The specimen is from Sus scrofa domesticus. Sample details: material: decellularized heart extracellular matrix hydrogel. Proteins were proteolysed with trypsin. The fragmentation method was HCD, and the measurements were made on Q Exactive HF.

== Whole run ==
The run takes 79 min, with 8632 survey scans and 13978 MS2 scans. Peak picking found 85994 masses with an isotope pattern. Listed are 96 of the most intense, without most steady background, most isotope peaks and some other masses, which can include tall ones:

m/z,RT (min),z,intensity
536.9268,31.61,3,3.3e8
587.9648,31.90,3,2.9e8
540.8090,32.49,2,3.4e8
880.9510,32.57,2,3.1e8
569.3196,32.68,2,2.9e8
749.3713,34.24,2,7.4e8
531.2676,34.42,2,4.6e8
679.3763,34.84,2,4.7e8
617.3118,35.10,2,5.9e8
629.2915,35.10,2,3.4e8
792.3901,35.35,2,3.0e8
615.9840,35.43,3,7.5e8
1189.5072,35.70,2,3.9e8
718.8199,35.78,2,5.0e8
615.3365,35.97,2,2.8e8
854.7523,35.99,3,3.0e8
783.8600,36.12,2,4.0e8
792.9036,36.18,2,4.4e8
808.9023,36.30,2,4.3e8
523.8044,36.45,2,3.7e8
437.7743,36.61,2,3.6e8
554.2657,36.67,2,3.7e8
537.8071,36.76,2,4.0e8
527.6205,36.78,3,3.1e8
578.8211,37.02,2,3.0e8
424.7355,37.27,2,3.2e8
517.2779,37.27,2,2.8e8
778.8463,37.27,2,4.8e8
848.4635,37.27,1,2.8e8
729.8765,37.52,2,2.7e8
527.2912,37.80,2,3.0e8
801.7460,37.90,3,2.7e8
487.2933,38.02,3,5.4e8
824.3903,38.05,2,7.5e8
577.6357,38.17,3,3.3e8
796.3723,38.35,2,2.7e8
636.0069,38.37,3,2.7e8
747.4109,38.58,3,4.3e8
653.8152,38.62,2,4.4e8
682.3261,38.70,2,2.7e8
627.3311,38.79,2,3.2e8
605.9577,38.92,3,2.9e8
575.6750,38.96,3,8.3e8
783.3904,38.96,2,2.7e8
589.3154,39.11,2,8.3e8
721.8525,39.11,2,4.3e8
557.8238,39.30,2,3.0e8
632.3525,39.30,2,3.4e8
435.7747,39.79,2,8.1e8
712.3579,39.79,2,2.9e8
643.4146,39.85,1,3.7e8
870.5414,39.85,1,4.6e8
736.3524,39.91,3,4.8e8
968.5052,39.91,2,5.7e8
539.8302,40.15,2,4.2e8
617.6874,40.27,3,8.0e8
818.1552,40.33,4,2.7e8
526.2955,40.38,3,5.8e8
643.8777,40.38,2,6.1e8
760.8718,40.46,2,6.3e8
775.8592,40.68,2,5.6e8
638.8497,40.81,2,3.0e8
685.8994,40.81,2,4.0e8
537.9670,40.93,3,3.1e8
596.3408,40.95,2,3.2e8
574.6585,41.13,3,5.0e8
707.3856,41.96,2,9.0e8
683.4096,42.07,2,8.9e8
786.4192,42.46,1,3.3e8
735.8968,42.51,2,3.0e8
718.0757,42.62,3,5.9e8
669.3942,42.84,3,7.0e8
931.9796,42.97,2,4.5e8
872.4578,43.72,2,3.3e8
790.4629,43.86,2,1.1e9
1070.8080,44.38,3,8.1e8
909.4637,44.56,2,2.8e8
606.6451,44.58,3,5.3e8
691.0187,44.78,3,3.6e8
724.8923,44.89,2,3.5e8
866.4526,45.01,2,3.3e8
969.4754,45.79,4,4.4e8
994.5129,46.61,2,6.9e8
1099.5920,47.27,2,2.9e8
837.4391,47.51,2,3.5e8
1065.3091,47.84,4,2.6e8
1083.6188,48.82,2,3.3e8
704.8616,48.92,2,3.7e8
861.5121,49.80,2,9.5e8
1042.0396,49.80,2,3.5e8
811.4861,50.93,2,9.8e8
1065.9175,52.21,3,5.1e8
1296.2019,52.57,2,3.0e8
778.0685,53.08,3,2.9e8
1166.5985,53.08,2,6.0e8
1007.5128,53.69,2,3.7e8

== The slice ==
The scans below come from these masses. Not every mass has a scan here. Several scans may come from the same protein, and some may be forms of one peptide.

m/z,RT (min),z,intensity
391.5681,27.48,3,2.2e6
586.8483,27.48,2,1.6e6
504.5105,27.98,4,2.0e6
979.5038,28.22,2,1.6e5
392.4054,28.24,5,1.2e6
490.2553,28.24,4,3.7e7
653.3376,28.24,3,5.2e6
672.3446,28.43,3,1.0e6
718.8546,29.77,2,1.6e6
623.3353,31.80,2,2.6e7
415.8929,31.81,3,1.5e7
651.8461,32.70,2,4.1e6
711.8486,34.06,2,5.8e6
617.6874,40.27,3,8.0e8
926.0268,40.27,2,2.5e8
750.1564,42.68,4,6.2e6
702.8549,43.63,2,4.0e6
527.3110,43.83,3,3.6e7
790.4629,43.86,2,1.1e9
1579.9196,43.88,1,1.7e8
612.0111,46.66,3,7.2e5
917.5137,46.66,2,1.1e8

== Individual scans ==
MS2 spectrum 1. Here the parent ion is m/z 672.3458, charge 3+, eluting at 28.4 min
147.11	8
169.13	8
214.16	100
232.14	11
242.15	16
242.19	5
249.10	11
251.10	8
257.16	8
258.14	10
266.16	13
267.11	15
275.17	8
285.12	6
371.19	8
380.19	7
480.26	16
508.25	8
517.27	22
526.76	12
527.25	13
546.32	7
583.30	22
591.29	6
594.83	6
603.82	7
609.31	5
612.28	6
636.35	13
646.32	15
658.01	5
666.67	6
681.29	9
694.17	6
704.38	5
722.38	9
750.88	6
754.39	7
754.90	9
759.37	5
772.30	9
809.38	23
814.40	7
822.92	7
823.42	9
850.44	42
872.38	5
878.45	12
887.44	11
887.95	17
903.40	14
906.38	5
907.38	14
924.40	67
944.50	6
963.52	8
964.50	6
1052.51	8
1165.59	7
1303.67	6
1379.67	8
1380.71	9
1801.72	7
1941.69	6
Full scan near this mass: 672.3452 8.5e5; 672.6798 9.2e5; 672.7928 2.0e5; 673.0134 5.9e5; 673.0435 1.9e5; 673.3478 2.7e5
Assigned peaks:
147.11	y1
214.16	a2
242.15	b2
242.19	internal-LK
249.10	internal-EH-18
257.16	y2-18
258.14	y2-17
266.16	internal-HK
267.11	internal-EH
275.17	y2
371.19	b3
380.19	internal-LEH
480.26	a4
508.25	b4
517.27	y4
526.76	y8^2
527.25	y8^2 M+1
546.32	b9^2
583.30	y9^2
594.83	b10-18^2
603.82	b10^2
636.35	b5
646.32	y5
666.67	precursor-17^3
754.39	y12^2
809.38	y6
814.40	y13-17^2
822.92	y13^2
823.42	y13^2 M+1
850.44	b7
878.45	y14-18^2
887.44	y14^2
887.95	y14^2 M+1
906.38	y7-18
907.38	y7-17
924.40	y7
963.52	b8
1052.51	y8
1165.59	y9
1379.67	y11
Best candidate: (cam)-ALEHKVDLKDYENQQK
ID confidence: moderate, 75%
Protein: Fibrinogen alpha chain (A0A8D1JIP8), if the peptide is right

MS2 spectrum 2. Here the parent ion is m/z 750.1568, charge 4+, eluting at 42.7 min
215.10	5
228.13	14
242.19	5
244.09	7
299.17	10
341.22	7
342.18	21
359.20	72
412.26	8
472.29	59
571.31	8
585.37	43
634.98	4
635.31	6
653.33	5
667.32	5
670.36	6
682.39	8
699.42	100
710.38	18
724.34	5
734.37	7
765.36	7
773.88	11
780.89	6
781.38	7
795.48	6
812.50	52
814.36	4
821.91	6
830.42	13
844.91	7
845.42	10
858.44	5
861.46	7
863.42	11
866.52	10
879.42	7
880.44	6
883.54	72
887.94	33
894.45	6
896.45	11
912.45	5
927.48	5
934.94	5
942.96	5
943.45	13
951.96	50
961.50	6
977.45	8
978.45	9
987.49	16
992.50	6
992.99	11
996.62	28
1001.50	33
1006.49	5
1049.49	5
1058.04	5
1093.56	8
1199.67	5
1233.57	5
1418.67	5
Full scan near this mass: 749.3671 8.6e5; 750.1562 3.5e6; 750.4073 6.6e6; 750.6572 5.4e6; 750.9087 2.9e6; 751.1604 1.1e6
Assigned peaks:
215.10	b2
228.13	y4-17^2
242.19	internal-LK
244.09	internal-EN
299.17	internal-AIN
342.18	y3-17
359.20	y3
412.26	internal-QVIA
472.29	y4
571.31	b5
585.37	y5
634.98	b15^3
635.31	b15^3 M+1
682.39	y6-17
699.42	y6
734.37	b6
765.36	b12-17^2
773.88	b12^2
812.50	y7
821.91	b13-17^2
830.42	b13^2
863.42	b7
879.42	b14-17^2
883.54	y8
887.94	b14^2
942.96	b15-18^2
943.45	b15-17^2
951.96	b15^2
992.50	b16-18^2
992.99	b16-17^2
996.62	y9
1001.50	b16^2
1058.04	b17^2
1093.56	b18^2
1233.57	b10
Best candidate: VDLKDYENQQK(cam)QLDQVIAINLLPSR
ID confidence: moderate, 70%
Protein: Fibrinogen alpha chain (A0A8D1JIP8), if the peptide is right

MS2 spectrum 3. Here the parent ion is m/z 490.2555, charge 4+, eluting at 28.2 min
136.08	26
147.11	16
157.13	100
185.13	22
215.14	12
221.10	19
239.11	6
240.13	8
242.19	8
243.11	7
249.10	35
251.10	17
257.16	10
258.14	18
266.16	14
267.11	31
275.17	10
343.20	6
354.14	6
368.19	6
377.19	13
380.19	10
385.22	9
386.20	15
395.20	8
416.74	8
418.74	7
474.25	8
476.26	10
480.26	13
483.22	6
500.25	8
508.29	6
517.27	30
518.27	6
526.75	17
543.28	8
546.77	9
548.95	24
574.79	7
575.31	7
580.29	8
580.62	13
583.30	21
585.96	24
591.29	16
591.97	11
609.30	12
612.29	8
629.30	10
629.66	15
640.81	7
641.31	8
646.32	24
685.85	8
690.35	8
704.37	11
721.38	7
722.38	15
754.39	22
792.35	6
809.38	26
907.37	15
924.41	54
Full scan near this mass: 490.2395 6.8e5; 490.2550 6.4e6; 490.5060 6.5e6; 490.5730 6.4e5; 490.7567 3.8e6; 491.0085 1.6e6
Assigned peaks:
136.08	imm(Y)
147.11	y1
157.13	a2
185.13	b2
239.11	internal-EH-28
242.19	internal-LK
243.11	internal-NQ
249.10	internal-EH-18
257.16	y2-18
258.14	y2-17
266.16	internal-HK
267.11	internal-EH
275.17	y2
343.20	internal-KVD
377.19	internal-EHK-18
380.19	internal-LEH
385.22	y3-18
386.20	y3-17
395.20	internal-EHK
480.26	internal-HKVD
500.25	y4-17
508.29	internal-LEHK
517.27	y4
526.75	y8^2
548.95	y13^3
574.79	y9-17^2
575.31	b10^2
583.30	y9^2
591.97	y14^3
629.30	y5-17
629.66	y15^3
640.81	y10^2
641.31	y10^2 M+1
646.32	y5
690.35	y11^2
721.38	b12^2
754.39	y12^2
792.35	y6-17
809.38	y6
907.37	y7-17
924.41	y7
Best candidate: ALEHKVDLKDYENQQK
ID confidence: very strong, 99%
Protein: Fibrinogen alpha chain (A0A8D1JIP8)

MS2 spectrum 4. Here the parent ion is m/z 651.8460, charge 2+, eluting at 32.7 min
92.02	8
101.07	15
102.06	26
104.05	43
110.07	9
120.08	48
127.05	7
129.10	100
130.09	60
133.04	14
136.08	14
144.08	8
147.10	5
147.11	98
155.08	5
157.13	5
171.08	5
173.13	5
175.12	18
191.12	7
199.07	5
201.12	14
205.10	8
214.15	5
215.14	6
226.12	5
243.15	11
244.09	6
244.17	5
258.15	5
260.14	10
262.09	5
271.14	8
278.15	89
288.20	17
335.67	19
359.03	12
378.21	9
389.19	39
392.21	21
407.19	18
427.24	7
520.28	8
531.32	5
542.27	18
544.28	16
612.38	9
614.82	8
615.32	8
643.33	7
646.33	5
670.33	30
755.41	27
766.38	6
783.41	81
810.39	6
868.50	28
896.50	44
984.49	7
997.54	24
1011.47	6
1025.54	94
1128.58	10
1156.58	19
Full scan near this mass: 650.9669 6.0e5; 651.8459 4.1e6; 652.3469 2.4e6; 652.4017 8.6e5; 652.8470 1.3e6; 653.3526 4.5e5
Assigned peaks:
101.07	imm(Q)
102.06	imm(E)
104.05	imm(M)
129.10	y1-18
130.09	y1-17
144.08	a1
147.11	y1
243.15	a2
244.09	internal-DQ
260.14	y2-18
271.14	b2
278.15	y2
335.67	b5^2
389.19	y3-18
392.21	b6^2
407.19	y3
427.24	b3
520.28	y4
542.27	b4
643.33	precursor-17^2
670.33	b5
755.41	a6
766.38	b6-17
783.41	b6
868.50	a7
896.50	b7
997.54	a8
1025.54	b8
1128.58	a9
1156.58	b9
Best candidate: (cam)-NVRDQLIEMK
ID confidence: moderate, 65%
Protein: Fibrinogen alpha chain (A0A8D1JIP8), if the peptide is right

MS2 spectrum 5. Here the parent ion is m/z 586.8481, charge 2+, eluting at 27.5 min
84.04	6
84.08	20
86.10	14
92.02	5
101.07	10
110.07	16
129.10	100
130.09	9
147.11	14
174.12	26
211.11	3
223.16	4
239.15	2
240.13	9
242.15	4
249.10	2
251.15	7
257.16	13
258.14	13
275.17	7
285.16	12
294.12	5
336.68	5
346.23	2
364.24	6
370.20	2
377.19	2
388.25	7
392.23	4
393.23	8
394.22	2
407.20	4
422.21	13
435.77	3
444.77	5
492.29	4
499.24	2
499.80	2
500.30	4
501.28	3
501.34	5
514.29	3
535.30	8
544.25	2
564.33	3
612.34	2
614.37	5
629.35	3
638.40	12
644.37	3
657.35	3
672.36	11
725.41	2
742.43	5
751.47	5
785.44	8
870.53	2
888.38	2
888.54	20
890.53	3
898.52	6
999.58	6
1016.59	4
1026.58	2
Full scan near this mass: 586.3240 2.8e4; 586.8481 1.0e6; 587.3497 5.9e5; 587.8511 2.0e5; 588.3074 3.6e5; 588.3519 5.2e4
Assigned peaks:
84.04	imm(Q-17)
84.08	imm(K-17)
86.10	imm(L/I)
101.07	imm(Q)
110.07	imm(H)
129.10	a1
130.09	y1-17
147.11	y1
223.16	internal-HI-28
242.15	internal-LQ
251.15	internal-HI
257.16	a2
258.14	y2-17
275.17	y2
285.16	b2
336.68	b5^2
364.24	internal-IHL
388.25	y3
393.23	b6^2
394.22	a3
422.21	b3
444.77	y7^2
492.29	internal-HLLQ
500.30	y8-17^2
501.34	y4
535.30	b4
638.40	y5
644.37	a5
672.36	b5
751.47	y6
785.44	b6
870.53	a7
888.54	y7
898.52	b7
999.58	y8-17
1016.59	y8
1026.58	b8
Best candidate: (cam)-VQHIHLLQK
ID confidence: strong, 90%
Protein: Fibrinogen alpha chain (A0A8D1JIP8)

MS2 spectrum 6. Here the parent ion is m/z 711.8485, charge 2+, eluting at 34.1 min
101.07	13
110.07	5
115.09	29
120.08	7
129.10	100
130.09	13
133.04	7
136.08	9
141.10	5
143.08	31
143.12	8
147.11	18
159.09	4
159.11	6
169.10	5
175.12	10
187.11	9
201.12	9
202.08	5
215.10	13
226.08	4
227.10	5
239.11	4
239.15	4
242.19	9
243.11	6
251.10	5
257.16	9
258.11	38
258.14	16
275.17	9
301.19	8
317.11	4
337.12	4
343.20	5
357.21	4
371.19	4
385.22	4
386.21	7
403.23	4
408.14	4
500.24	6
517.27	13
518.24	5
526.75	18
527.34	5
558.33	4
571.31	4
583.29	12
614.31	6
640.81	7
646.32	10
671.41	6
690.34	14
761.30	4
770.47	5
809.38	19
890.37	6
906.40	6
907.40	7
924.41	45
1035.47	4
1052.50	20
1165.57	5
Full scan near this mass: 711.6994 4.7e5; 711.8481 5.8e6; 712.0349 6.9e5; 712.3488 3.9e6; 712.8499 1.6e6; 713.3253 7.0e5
Relative to scan 3, this peptide measures about 535.31 Da lighter. The peaks in common include that scan's y2, y4, y5, y6, y7, y8^2, y9^2 and y10^2.
Assigned peaks:
101.07	imm(Q)
115.09	a1
129.10	y1-18
130.09	y1-17
136.08	imm(Y)
143.08	b1
147.11	y1
242.19	internal-LK
243.11	internal-NQ
257.16	y2-18
258.11	b2
258.14	y2-17
275.17	y2
343.20	a3
357.21	internal-DLK
371.19	b3
385.22	y3-18
386.21	y3-17
403.23	y3
408.14	internal-DYE
500.24	y4-17
517.27	y4
518.24	y8-17^2
526.75	y8^2
583.29	y9^2
614.31	b5
640.81	y10^2
646.32	y5
809.38	y6
906.40	y7-18
924.41	y7
1035.47	y8-17
1052.50	y8
Best candidate: (carb)-VDLKDYENQQK
ID confidence: strong, 90%
Protein: Fibrinogen alpha chain (A0A8D1JIP8)

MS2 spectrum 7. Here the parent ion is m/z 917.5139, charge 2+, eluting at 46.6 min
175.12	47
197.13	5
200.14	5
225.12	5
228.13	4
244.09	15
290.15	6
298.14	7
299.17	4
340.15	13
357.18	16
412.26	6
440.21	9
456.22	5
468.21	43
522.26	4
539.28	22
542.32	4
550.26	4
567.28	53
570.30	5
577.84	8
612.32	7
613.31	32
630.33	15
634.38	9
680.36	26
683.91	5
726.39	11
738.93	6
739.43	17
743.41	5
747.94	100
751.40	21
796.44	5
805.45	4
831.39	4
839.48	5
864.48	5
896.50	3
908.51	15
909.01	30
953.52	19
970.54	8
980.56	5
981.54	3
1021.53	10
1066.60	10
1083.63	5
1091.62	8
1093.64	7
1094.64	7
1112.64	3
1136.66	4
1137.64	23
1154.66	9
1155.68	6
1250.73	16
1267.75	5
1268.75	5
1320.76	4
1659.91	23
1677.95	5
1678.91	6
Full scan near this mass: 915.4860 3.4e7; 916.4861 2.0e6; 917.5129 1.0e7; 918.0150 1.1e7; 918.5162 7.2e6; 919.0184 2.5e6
Assigned peaks:
175.12	y1
197.13	a2
200.14	internal-QV-28
225.12	b2
228.13	internal-QV
244.09	internal-DQ
290.15	y2
299.17	internal-AIN
340.15	b3
357.18	internal-LDQ
412.26	internal-QVIA
440.21	a4
456.22	internal-PSRD
468.21	b4
539.28	a5
542.32	y9^2
550.26	b5-17
567.28	b5
577.84	y10^2
612.32	y5-18
613.31	y5-17
630.33	y5
634.38	y11^2
680.36	b6
683.91	y12^2
726.39	y6-17
738.93	y13-18^2
739.43	y13-17^2
743.41	y6
747.94	y13^2
751.40	b7
805.45	y14^2
839.48	y7-17
864.48	b8
908.51	precursor-18^2
909.01	precursor-17^2
953.52	y8-17
970.54	y8
1066.60	y9-17
1083.63	y9
1091.62	b10
1136.66	y10-18
1137.64	y10-17
1154.66	y10
1250.73	y11-17
1267.75	y11
1268.75	y11 M+1
1659.91	b15
Best candidate: (pyro)-QLDQVIAINLLPSRDR
ID confidence: very strong, 99%
Protein: Fibrinogen alpha chain (A0A8D1JIP8)

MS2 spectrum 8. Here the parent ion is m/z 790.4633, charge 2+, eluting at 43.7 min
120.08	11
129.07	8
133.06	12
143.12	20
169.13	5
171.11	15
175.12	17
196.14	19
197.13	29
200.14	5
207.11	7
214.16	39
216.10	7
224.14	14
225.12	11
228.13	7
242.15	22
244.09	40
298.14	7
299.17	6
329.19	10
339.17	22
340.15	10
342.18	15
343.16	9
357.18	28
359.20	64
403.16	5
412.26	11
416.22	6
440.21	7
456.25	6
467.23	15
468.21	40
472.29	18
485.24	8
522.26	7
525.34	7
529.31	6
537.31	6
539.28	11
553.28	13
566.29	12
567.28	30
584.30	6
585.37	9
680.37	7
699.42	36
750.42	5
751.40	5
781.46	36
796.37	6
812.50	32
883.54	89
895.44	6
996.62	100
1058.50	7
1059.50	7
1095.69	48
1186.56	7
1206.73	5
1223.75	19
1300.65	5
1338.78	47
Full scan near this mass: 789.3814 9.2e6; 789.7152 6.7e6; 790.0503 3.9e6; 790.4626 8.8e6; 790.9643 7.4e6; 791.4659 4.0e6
Assigned peaks:
175.12	y1
200.14	internal-QV-28
214.16	a2
216.10	internal-DQ-28
224.14	b2-18
225.12	b2-17
228.13	internal-QV
242.15	b2
244.09	internal-DQ
299.17	internal-AIN
339.17	b3-18
340.15	b3-17
342.18	y3-17
343.16	internal-DQV
357.18	b3
359.20	y3
412.26	internal-QVIA
456.25	internal-LDQV
467.23	b4-18
468.21	b4-17
472.29	y4
485.24	b4
566.29	b5-18
567.28	b5-17
584.30	b5
585.37	y5
680.37	b6-17
699.42	y6
750.42	b7-18
751.40	b7-17
781.46	precursor-18^2
812.50	y7
883.54	y8
996.62	y9
1095.69	y10
1206.73	y11-17
1223.75	y11
1338.78	y12
Best candidate: QLDQVIAINLLPSR
ID confidence: very strong, 99%
Protein: Fibrinogen alpha chain (A0A8D1JIP8)
Probably mixed in: GLASFSTC(cam)ELIQYVQDHSPGR [z=3] - b2 171.11, y3 329.19, y4 416.22, y5 553.28, y7 796.37, y8 895.44, y9 1058.50, y10 1186.56

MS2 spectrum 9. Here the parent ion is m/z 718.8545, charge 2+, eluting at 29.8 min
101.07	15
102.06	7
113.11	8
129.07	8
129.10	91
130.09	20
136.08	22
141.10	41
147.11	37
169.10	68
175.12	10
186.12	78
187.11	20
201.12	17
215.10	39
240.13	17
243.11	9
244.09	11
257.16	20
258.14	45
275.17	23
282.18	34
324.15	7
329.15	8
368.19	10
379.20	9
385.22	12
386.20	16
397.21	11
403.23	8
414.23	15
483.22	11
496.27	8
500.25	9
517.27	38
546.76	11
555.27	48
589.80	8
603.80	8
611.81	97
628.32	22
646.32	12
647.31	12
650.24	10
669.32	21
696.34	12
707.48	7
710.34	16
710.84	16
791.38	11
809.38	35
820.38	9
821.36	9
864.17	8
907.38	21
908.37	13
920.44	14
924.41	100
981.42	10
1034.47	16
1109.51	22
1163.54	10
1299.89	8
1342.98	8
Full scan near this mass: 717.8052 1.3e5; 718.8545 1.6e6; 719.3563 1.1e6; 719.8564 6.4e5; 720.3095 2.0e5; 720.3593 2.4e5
Compared with scan 6, the neutral mass is about 14.01 Da heavier. Recurring here: scan 6's y1, y2, y3, y4, y5, y6 and y7. Moved by the same mass: scan 6's b5 to 628.32.
Assigned peaks:
101.07	imm(Q)
102.06	imm(E)
129.10	y1-18
130.09	y1-17
136.08	imm(Y)
147.11	y1
187.11	a2
215.10	b2
243.11	internal-NQ
244.09	internal-EN
257.16	y2-18
258.14	y2-17
275.17	y2
385.22	y3-18
386.20	y3-17
403.23	y3
414.23	internal-DLK(cam)
496.27	b4-17
500.25	y4-17
517.27	y4
546.76	y8-17^2
555.27	y8^2
611.81	y9^2
628.32	b5
646.32	y5
669.32	y10^2
710.34	precursor-17^2
710.84	precursor-17^2 M+1
791.38	b6
809.38	y6
907.38	y7-17
920.44	b7
924.41	y7
1034.47	b8
1109.51	y8
Best candidate: VDLK(cam)DYENQQK
ID confidence: weak, 60%
Competing matches: VDLKD(cam)YENQQK (very weak, 15%)
Positional isomers that this scan does not fully resolve.
Protein: Fibrinogen alpha chain (A0A8D1JIP8), if the peptide is right

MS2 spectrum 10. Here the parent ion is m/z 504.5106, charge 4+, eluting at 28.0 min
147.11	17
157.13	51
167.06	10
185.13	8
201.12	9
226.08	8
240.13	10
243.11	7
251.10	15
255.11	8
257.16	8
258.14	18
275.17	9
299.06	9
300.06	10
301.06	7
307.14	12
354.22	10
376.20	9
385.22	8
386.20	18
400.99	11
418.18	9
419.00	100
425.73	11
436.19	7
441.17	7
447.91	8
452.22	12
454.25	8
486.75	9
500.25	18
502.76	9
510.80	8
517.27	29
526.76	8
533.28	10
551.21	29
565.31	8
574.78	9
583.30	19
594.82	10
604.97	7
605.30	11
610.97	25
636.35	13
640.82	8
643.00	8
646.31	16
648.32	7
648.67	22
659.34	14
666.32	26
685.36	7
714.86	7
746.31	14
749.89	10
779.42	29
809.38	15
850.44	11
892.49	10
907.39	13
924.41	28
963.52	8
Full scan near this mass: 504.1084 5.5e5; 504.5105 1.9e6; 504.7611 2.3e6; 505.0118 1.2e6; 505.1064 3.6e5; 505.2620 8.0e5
Assigned peaks:
147.11	y1
257.16	y2-18
258.14	y2-17
275.17	y2
385.22	y3-18
386.20	y3-17
425.73	b7^2
500.25	b12^3
517.27	y4
526.76	y8^2
574.78	y9-17^2
583.30	y9^2
594.82	b10-18^2
636.35	b5
640.82	y10^2
646.31	y5
685.36	b11^2
749.89	b12^2
809.38	y6
850.44	b7
907.39	y7-17
924.41	y7
963.52	b8
Best candidate: (cam)-ALEHKVDLKDYENQQK
ID confidence: weak, 45%
Competing matches: ALEH(cam)KVDLKDYENQQK (very weak, 25%)
Positional isomers that this scan does not fully resolve.
Protein: Fibrinogen alpha chain (A0A8D1JIP8), if the peptide is right

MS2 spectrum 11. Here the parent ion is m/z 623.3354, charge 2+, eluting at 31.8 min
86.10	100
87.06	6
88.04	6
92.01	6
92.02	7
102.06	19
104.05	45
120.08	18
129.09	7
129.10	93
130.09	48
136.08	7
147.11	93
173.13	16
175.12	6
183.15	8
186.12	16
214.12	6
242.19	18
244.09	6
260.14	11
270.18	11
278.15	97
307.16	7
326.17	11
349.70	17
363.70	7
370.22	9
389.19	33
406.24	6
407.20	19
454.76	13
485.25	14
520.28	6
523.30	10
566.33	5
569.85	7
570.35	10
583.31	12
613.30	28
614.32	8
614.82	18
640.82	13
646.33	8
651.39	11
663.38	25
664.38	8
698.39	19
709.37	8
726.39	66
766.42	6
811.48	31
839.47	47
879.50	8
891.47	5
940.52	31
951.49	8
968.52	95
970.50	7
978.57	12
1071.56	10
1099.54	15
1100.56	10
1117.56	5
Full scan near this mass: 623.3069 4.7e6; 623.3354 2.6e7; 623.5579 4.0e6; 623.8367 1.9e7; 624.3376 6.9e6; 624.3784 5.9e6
Assigned peaks:
86.10	imm(L/I)
87.06	a1
88.04	imm(D)
102.06	imm(E)
104.05	imm(M)
129.10	y1-18
130.09	y1-17
147.11	y1
186.12	a2
214.12	b2
244.09	internal-DQ
260.14	y2-18
278.15	y2
307.16	b5^2
363.70	b6^2
370.22	b3
389.19	y3-18
407.20	y3
485.25	b4
520.28	y4
613.30	b5
614.82	precursor-17^2
698.39	a6
709.37	b6-17
726.39	b6
811.48	a7
839.47	b7
940.52	a8
951.49	b8-17
968.52	b8
Best candidate: NVRDQLIEMK
ID confidence: very strong, 99%
Protein: Fibrinogen alpha chain (A0A8D1JIP8)

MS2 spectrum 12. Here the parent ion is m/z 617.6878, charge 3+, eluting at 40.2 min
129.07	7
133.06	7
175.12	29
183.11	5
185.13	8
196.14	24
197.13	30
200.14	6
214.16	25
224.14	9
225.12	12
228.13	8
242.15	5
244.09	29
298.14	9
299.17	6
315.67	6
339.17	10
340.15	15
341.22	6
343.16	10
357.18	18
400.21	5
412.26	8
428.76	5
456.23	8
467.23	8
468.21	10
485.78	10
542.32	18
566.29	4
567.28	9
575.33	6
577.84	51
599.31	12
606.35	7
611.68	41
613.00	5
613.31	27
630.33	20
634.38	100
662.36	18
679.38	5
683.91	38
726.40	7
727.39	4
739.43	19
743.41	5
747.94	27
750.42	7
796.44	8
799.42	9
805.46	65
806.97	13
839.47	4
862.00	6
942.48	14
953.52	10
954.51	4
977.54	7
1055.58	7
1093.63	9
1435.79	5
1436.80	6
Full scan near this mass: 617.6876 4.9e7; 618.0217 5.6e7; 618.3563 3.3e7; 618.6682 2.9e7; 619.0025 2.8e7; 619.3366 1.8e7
Compared with scan 7, the neutral mass is about 17.03 Da heavier. The peaks in common include that scan's y5, y6, y9^2, y10^2, y11^2, y12^2, y13^2 and y14^2. Shifted by that mass: scan 7's b2 to 242.15, b3 to 357.18.
Assigned peaks:
175.12	y1
185.13	internal-IA
200.14	internal-QV-28
214.16	a2
224.14	b2-18
225.12	b2-17
228.13	internal-QV
242.15	b2
244.09	internal-DQ
299.17	internal-AIN
315.67	y5^2
339.17	b3-18
340.15	b3-17
341.22	internal-QVI
343.16	internal-DQV
357.18	b3
412.26	internal-QVIA
428.76	y7^2
467.23	b4-18
468.21	b4-17
485.78	y8^2
542.32	y9^2
566.29	b5-18
567.28	b5-17
577.84	y10^2
611.68	precursor-18^3
613.31	y5-17
630.33	y5
634.38	y11^2
679.38	b6-18
683.91	y12^2
726.40	y6-17
739.43	y13-17^2
743.41	y6
747.94	y13^2
750.42	b7-18
796.44	y14-18^2
805.46	y14^2
839.47	y7-17
862.00	y15^2
953.52	y8-17
977.54	b9-18
Best candidate: QLDQVIAINLLPSRDR
ID confidence: very strong, 99%
Protein: Fibrinogen alpha chain (A0A8D1JIP8)
Probably mixed in: RLDVDITELHSWITR [z=3] - y4 575.33, b5 599.31, y5 662.36, y6 799.42, b9 1055.58

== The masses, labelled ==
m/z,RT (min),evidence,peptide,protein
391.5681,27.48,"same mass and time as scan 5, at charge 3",(cam)-VQHIHLLQK,Fibrinogen alpha chain (A0A8D1JIP8)
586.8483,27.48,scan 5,(cam)-VQHIHLLQK,Fibrinogen alpha chain (A0A8D1JIP8)
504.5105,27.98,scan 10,(cam)-ALEHKVDLKDYENQQK (only a guess),"Fibrinogen alpha chain (A0A8D1JIP8), if the peptide is right"
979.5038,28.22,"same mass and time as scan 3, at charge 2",ALEHKVDLKDYENQQK,Fibrinogen alpha chain (A0A8D1JIP8)
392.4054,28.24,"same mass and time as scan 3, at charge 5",ALEHKVDLKDYENQQK,Fibrinogen alpha chain (A0A8D1JIP8)
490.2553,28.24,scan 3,ALEHKVDLKDYENQQK,Fibrinogen alpha chain (A0A8D1JIP8)
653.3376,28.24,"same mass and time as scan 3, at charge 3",ALEHKVDLKDYENQQK,Fibrinogen alpha chain (A0A8D1JIP8)
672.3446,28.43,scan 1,(cam)-ALEHKVDLKDYENQQK (uncertain),"Fibrinogen alpha chain (A0A8D1JIP8), if the peptide is right"
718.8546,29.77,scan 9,VDLK(cam)DYENQQK (uncertain),"Fibrinogen alpha chain (A0A8D1JIP8), if the peptide is right"
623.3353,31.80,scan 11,NVRDQLIEMK,Fibrinogen alpha chain (A0A8D1JIP8)
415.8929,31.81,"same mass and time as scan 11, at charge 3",NVRDQLIEMK,Fibrinogen alpha chain (A0A8D1JIP8)
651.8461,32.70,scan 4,(cam)-NVRDQLIEMK (uncertain),"Fibrinogen alpha chain (A0A8D1JIP8), if the peptide is right"
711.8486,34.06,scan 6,(carb)-VDLKDYENQQK,Fibrinogen alpha chain (A0A8D1JIP8)
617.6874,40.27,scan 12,QLDQVIAINLLPSRDR,Fibrinogen alpha chain (A0A8D1JIP8)
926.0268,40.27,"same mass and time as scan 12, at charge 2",QLDQVIAINLLPSRDR,Fibrinogen alpha chain (A0A8D1JIP8)
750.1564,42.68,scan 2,VDLKDYENQQK(cam)QLDQVIAINLLPSR (uncertain),"Fibrinogen alpha chain (A0A8D1JIP8), if the peptide is right"
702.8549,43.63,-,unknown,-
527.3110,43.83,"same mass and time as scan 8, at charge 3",QLDQVIAINLLPSR,Fibrinogen alpha chain (A0A8D1JIP8)
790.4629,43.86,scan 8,QLDQVIAINLLPSR,Fibrinogen alpha chain (A0A8D1JIP8)
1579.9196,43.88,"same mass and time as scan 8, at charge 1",QLDQVIAINLLPSR,Fibrinogen alpha chain (A0A8D1JIP8)
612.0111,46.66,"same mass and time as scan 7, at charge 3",(pyro)-QLDQVIAINLLPSRDR,Fibrinogen alpha chain (A0A8D1JIP8)
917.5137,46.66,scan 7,(pyro)-QLDQVIAINLLPSRDR,Fibrinogen alpha chain (A0A8D1JIP8)

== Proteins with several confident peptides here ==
- Scans 3, 5, 6, 7, 8, 11 and 12: 6 peptides of Fibrinogen alpha chain (A0A8D1JIP8). These scans cover residues 150-168 and 188-219 of its 923 residues. Scans 1, 2, 4, 9 and 10 may belong here too.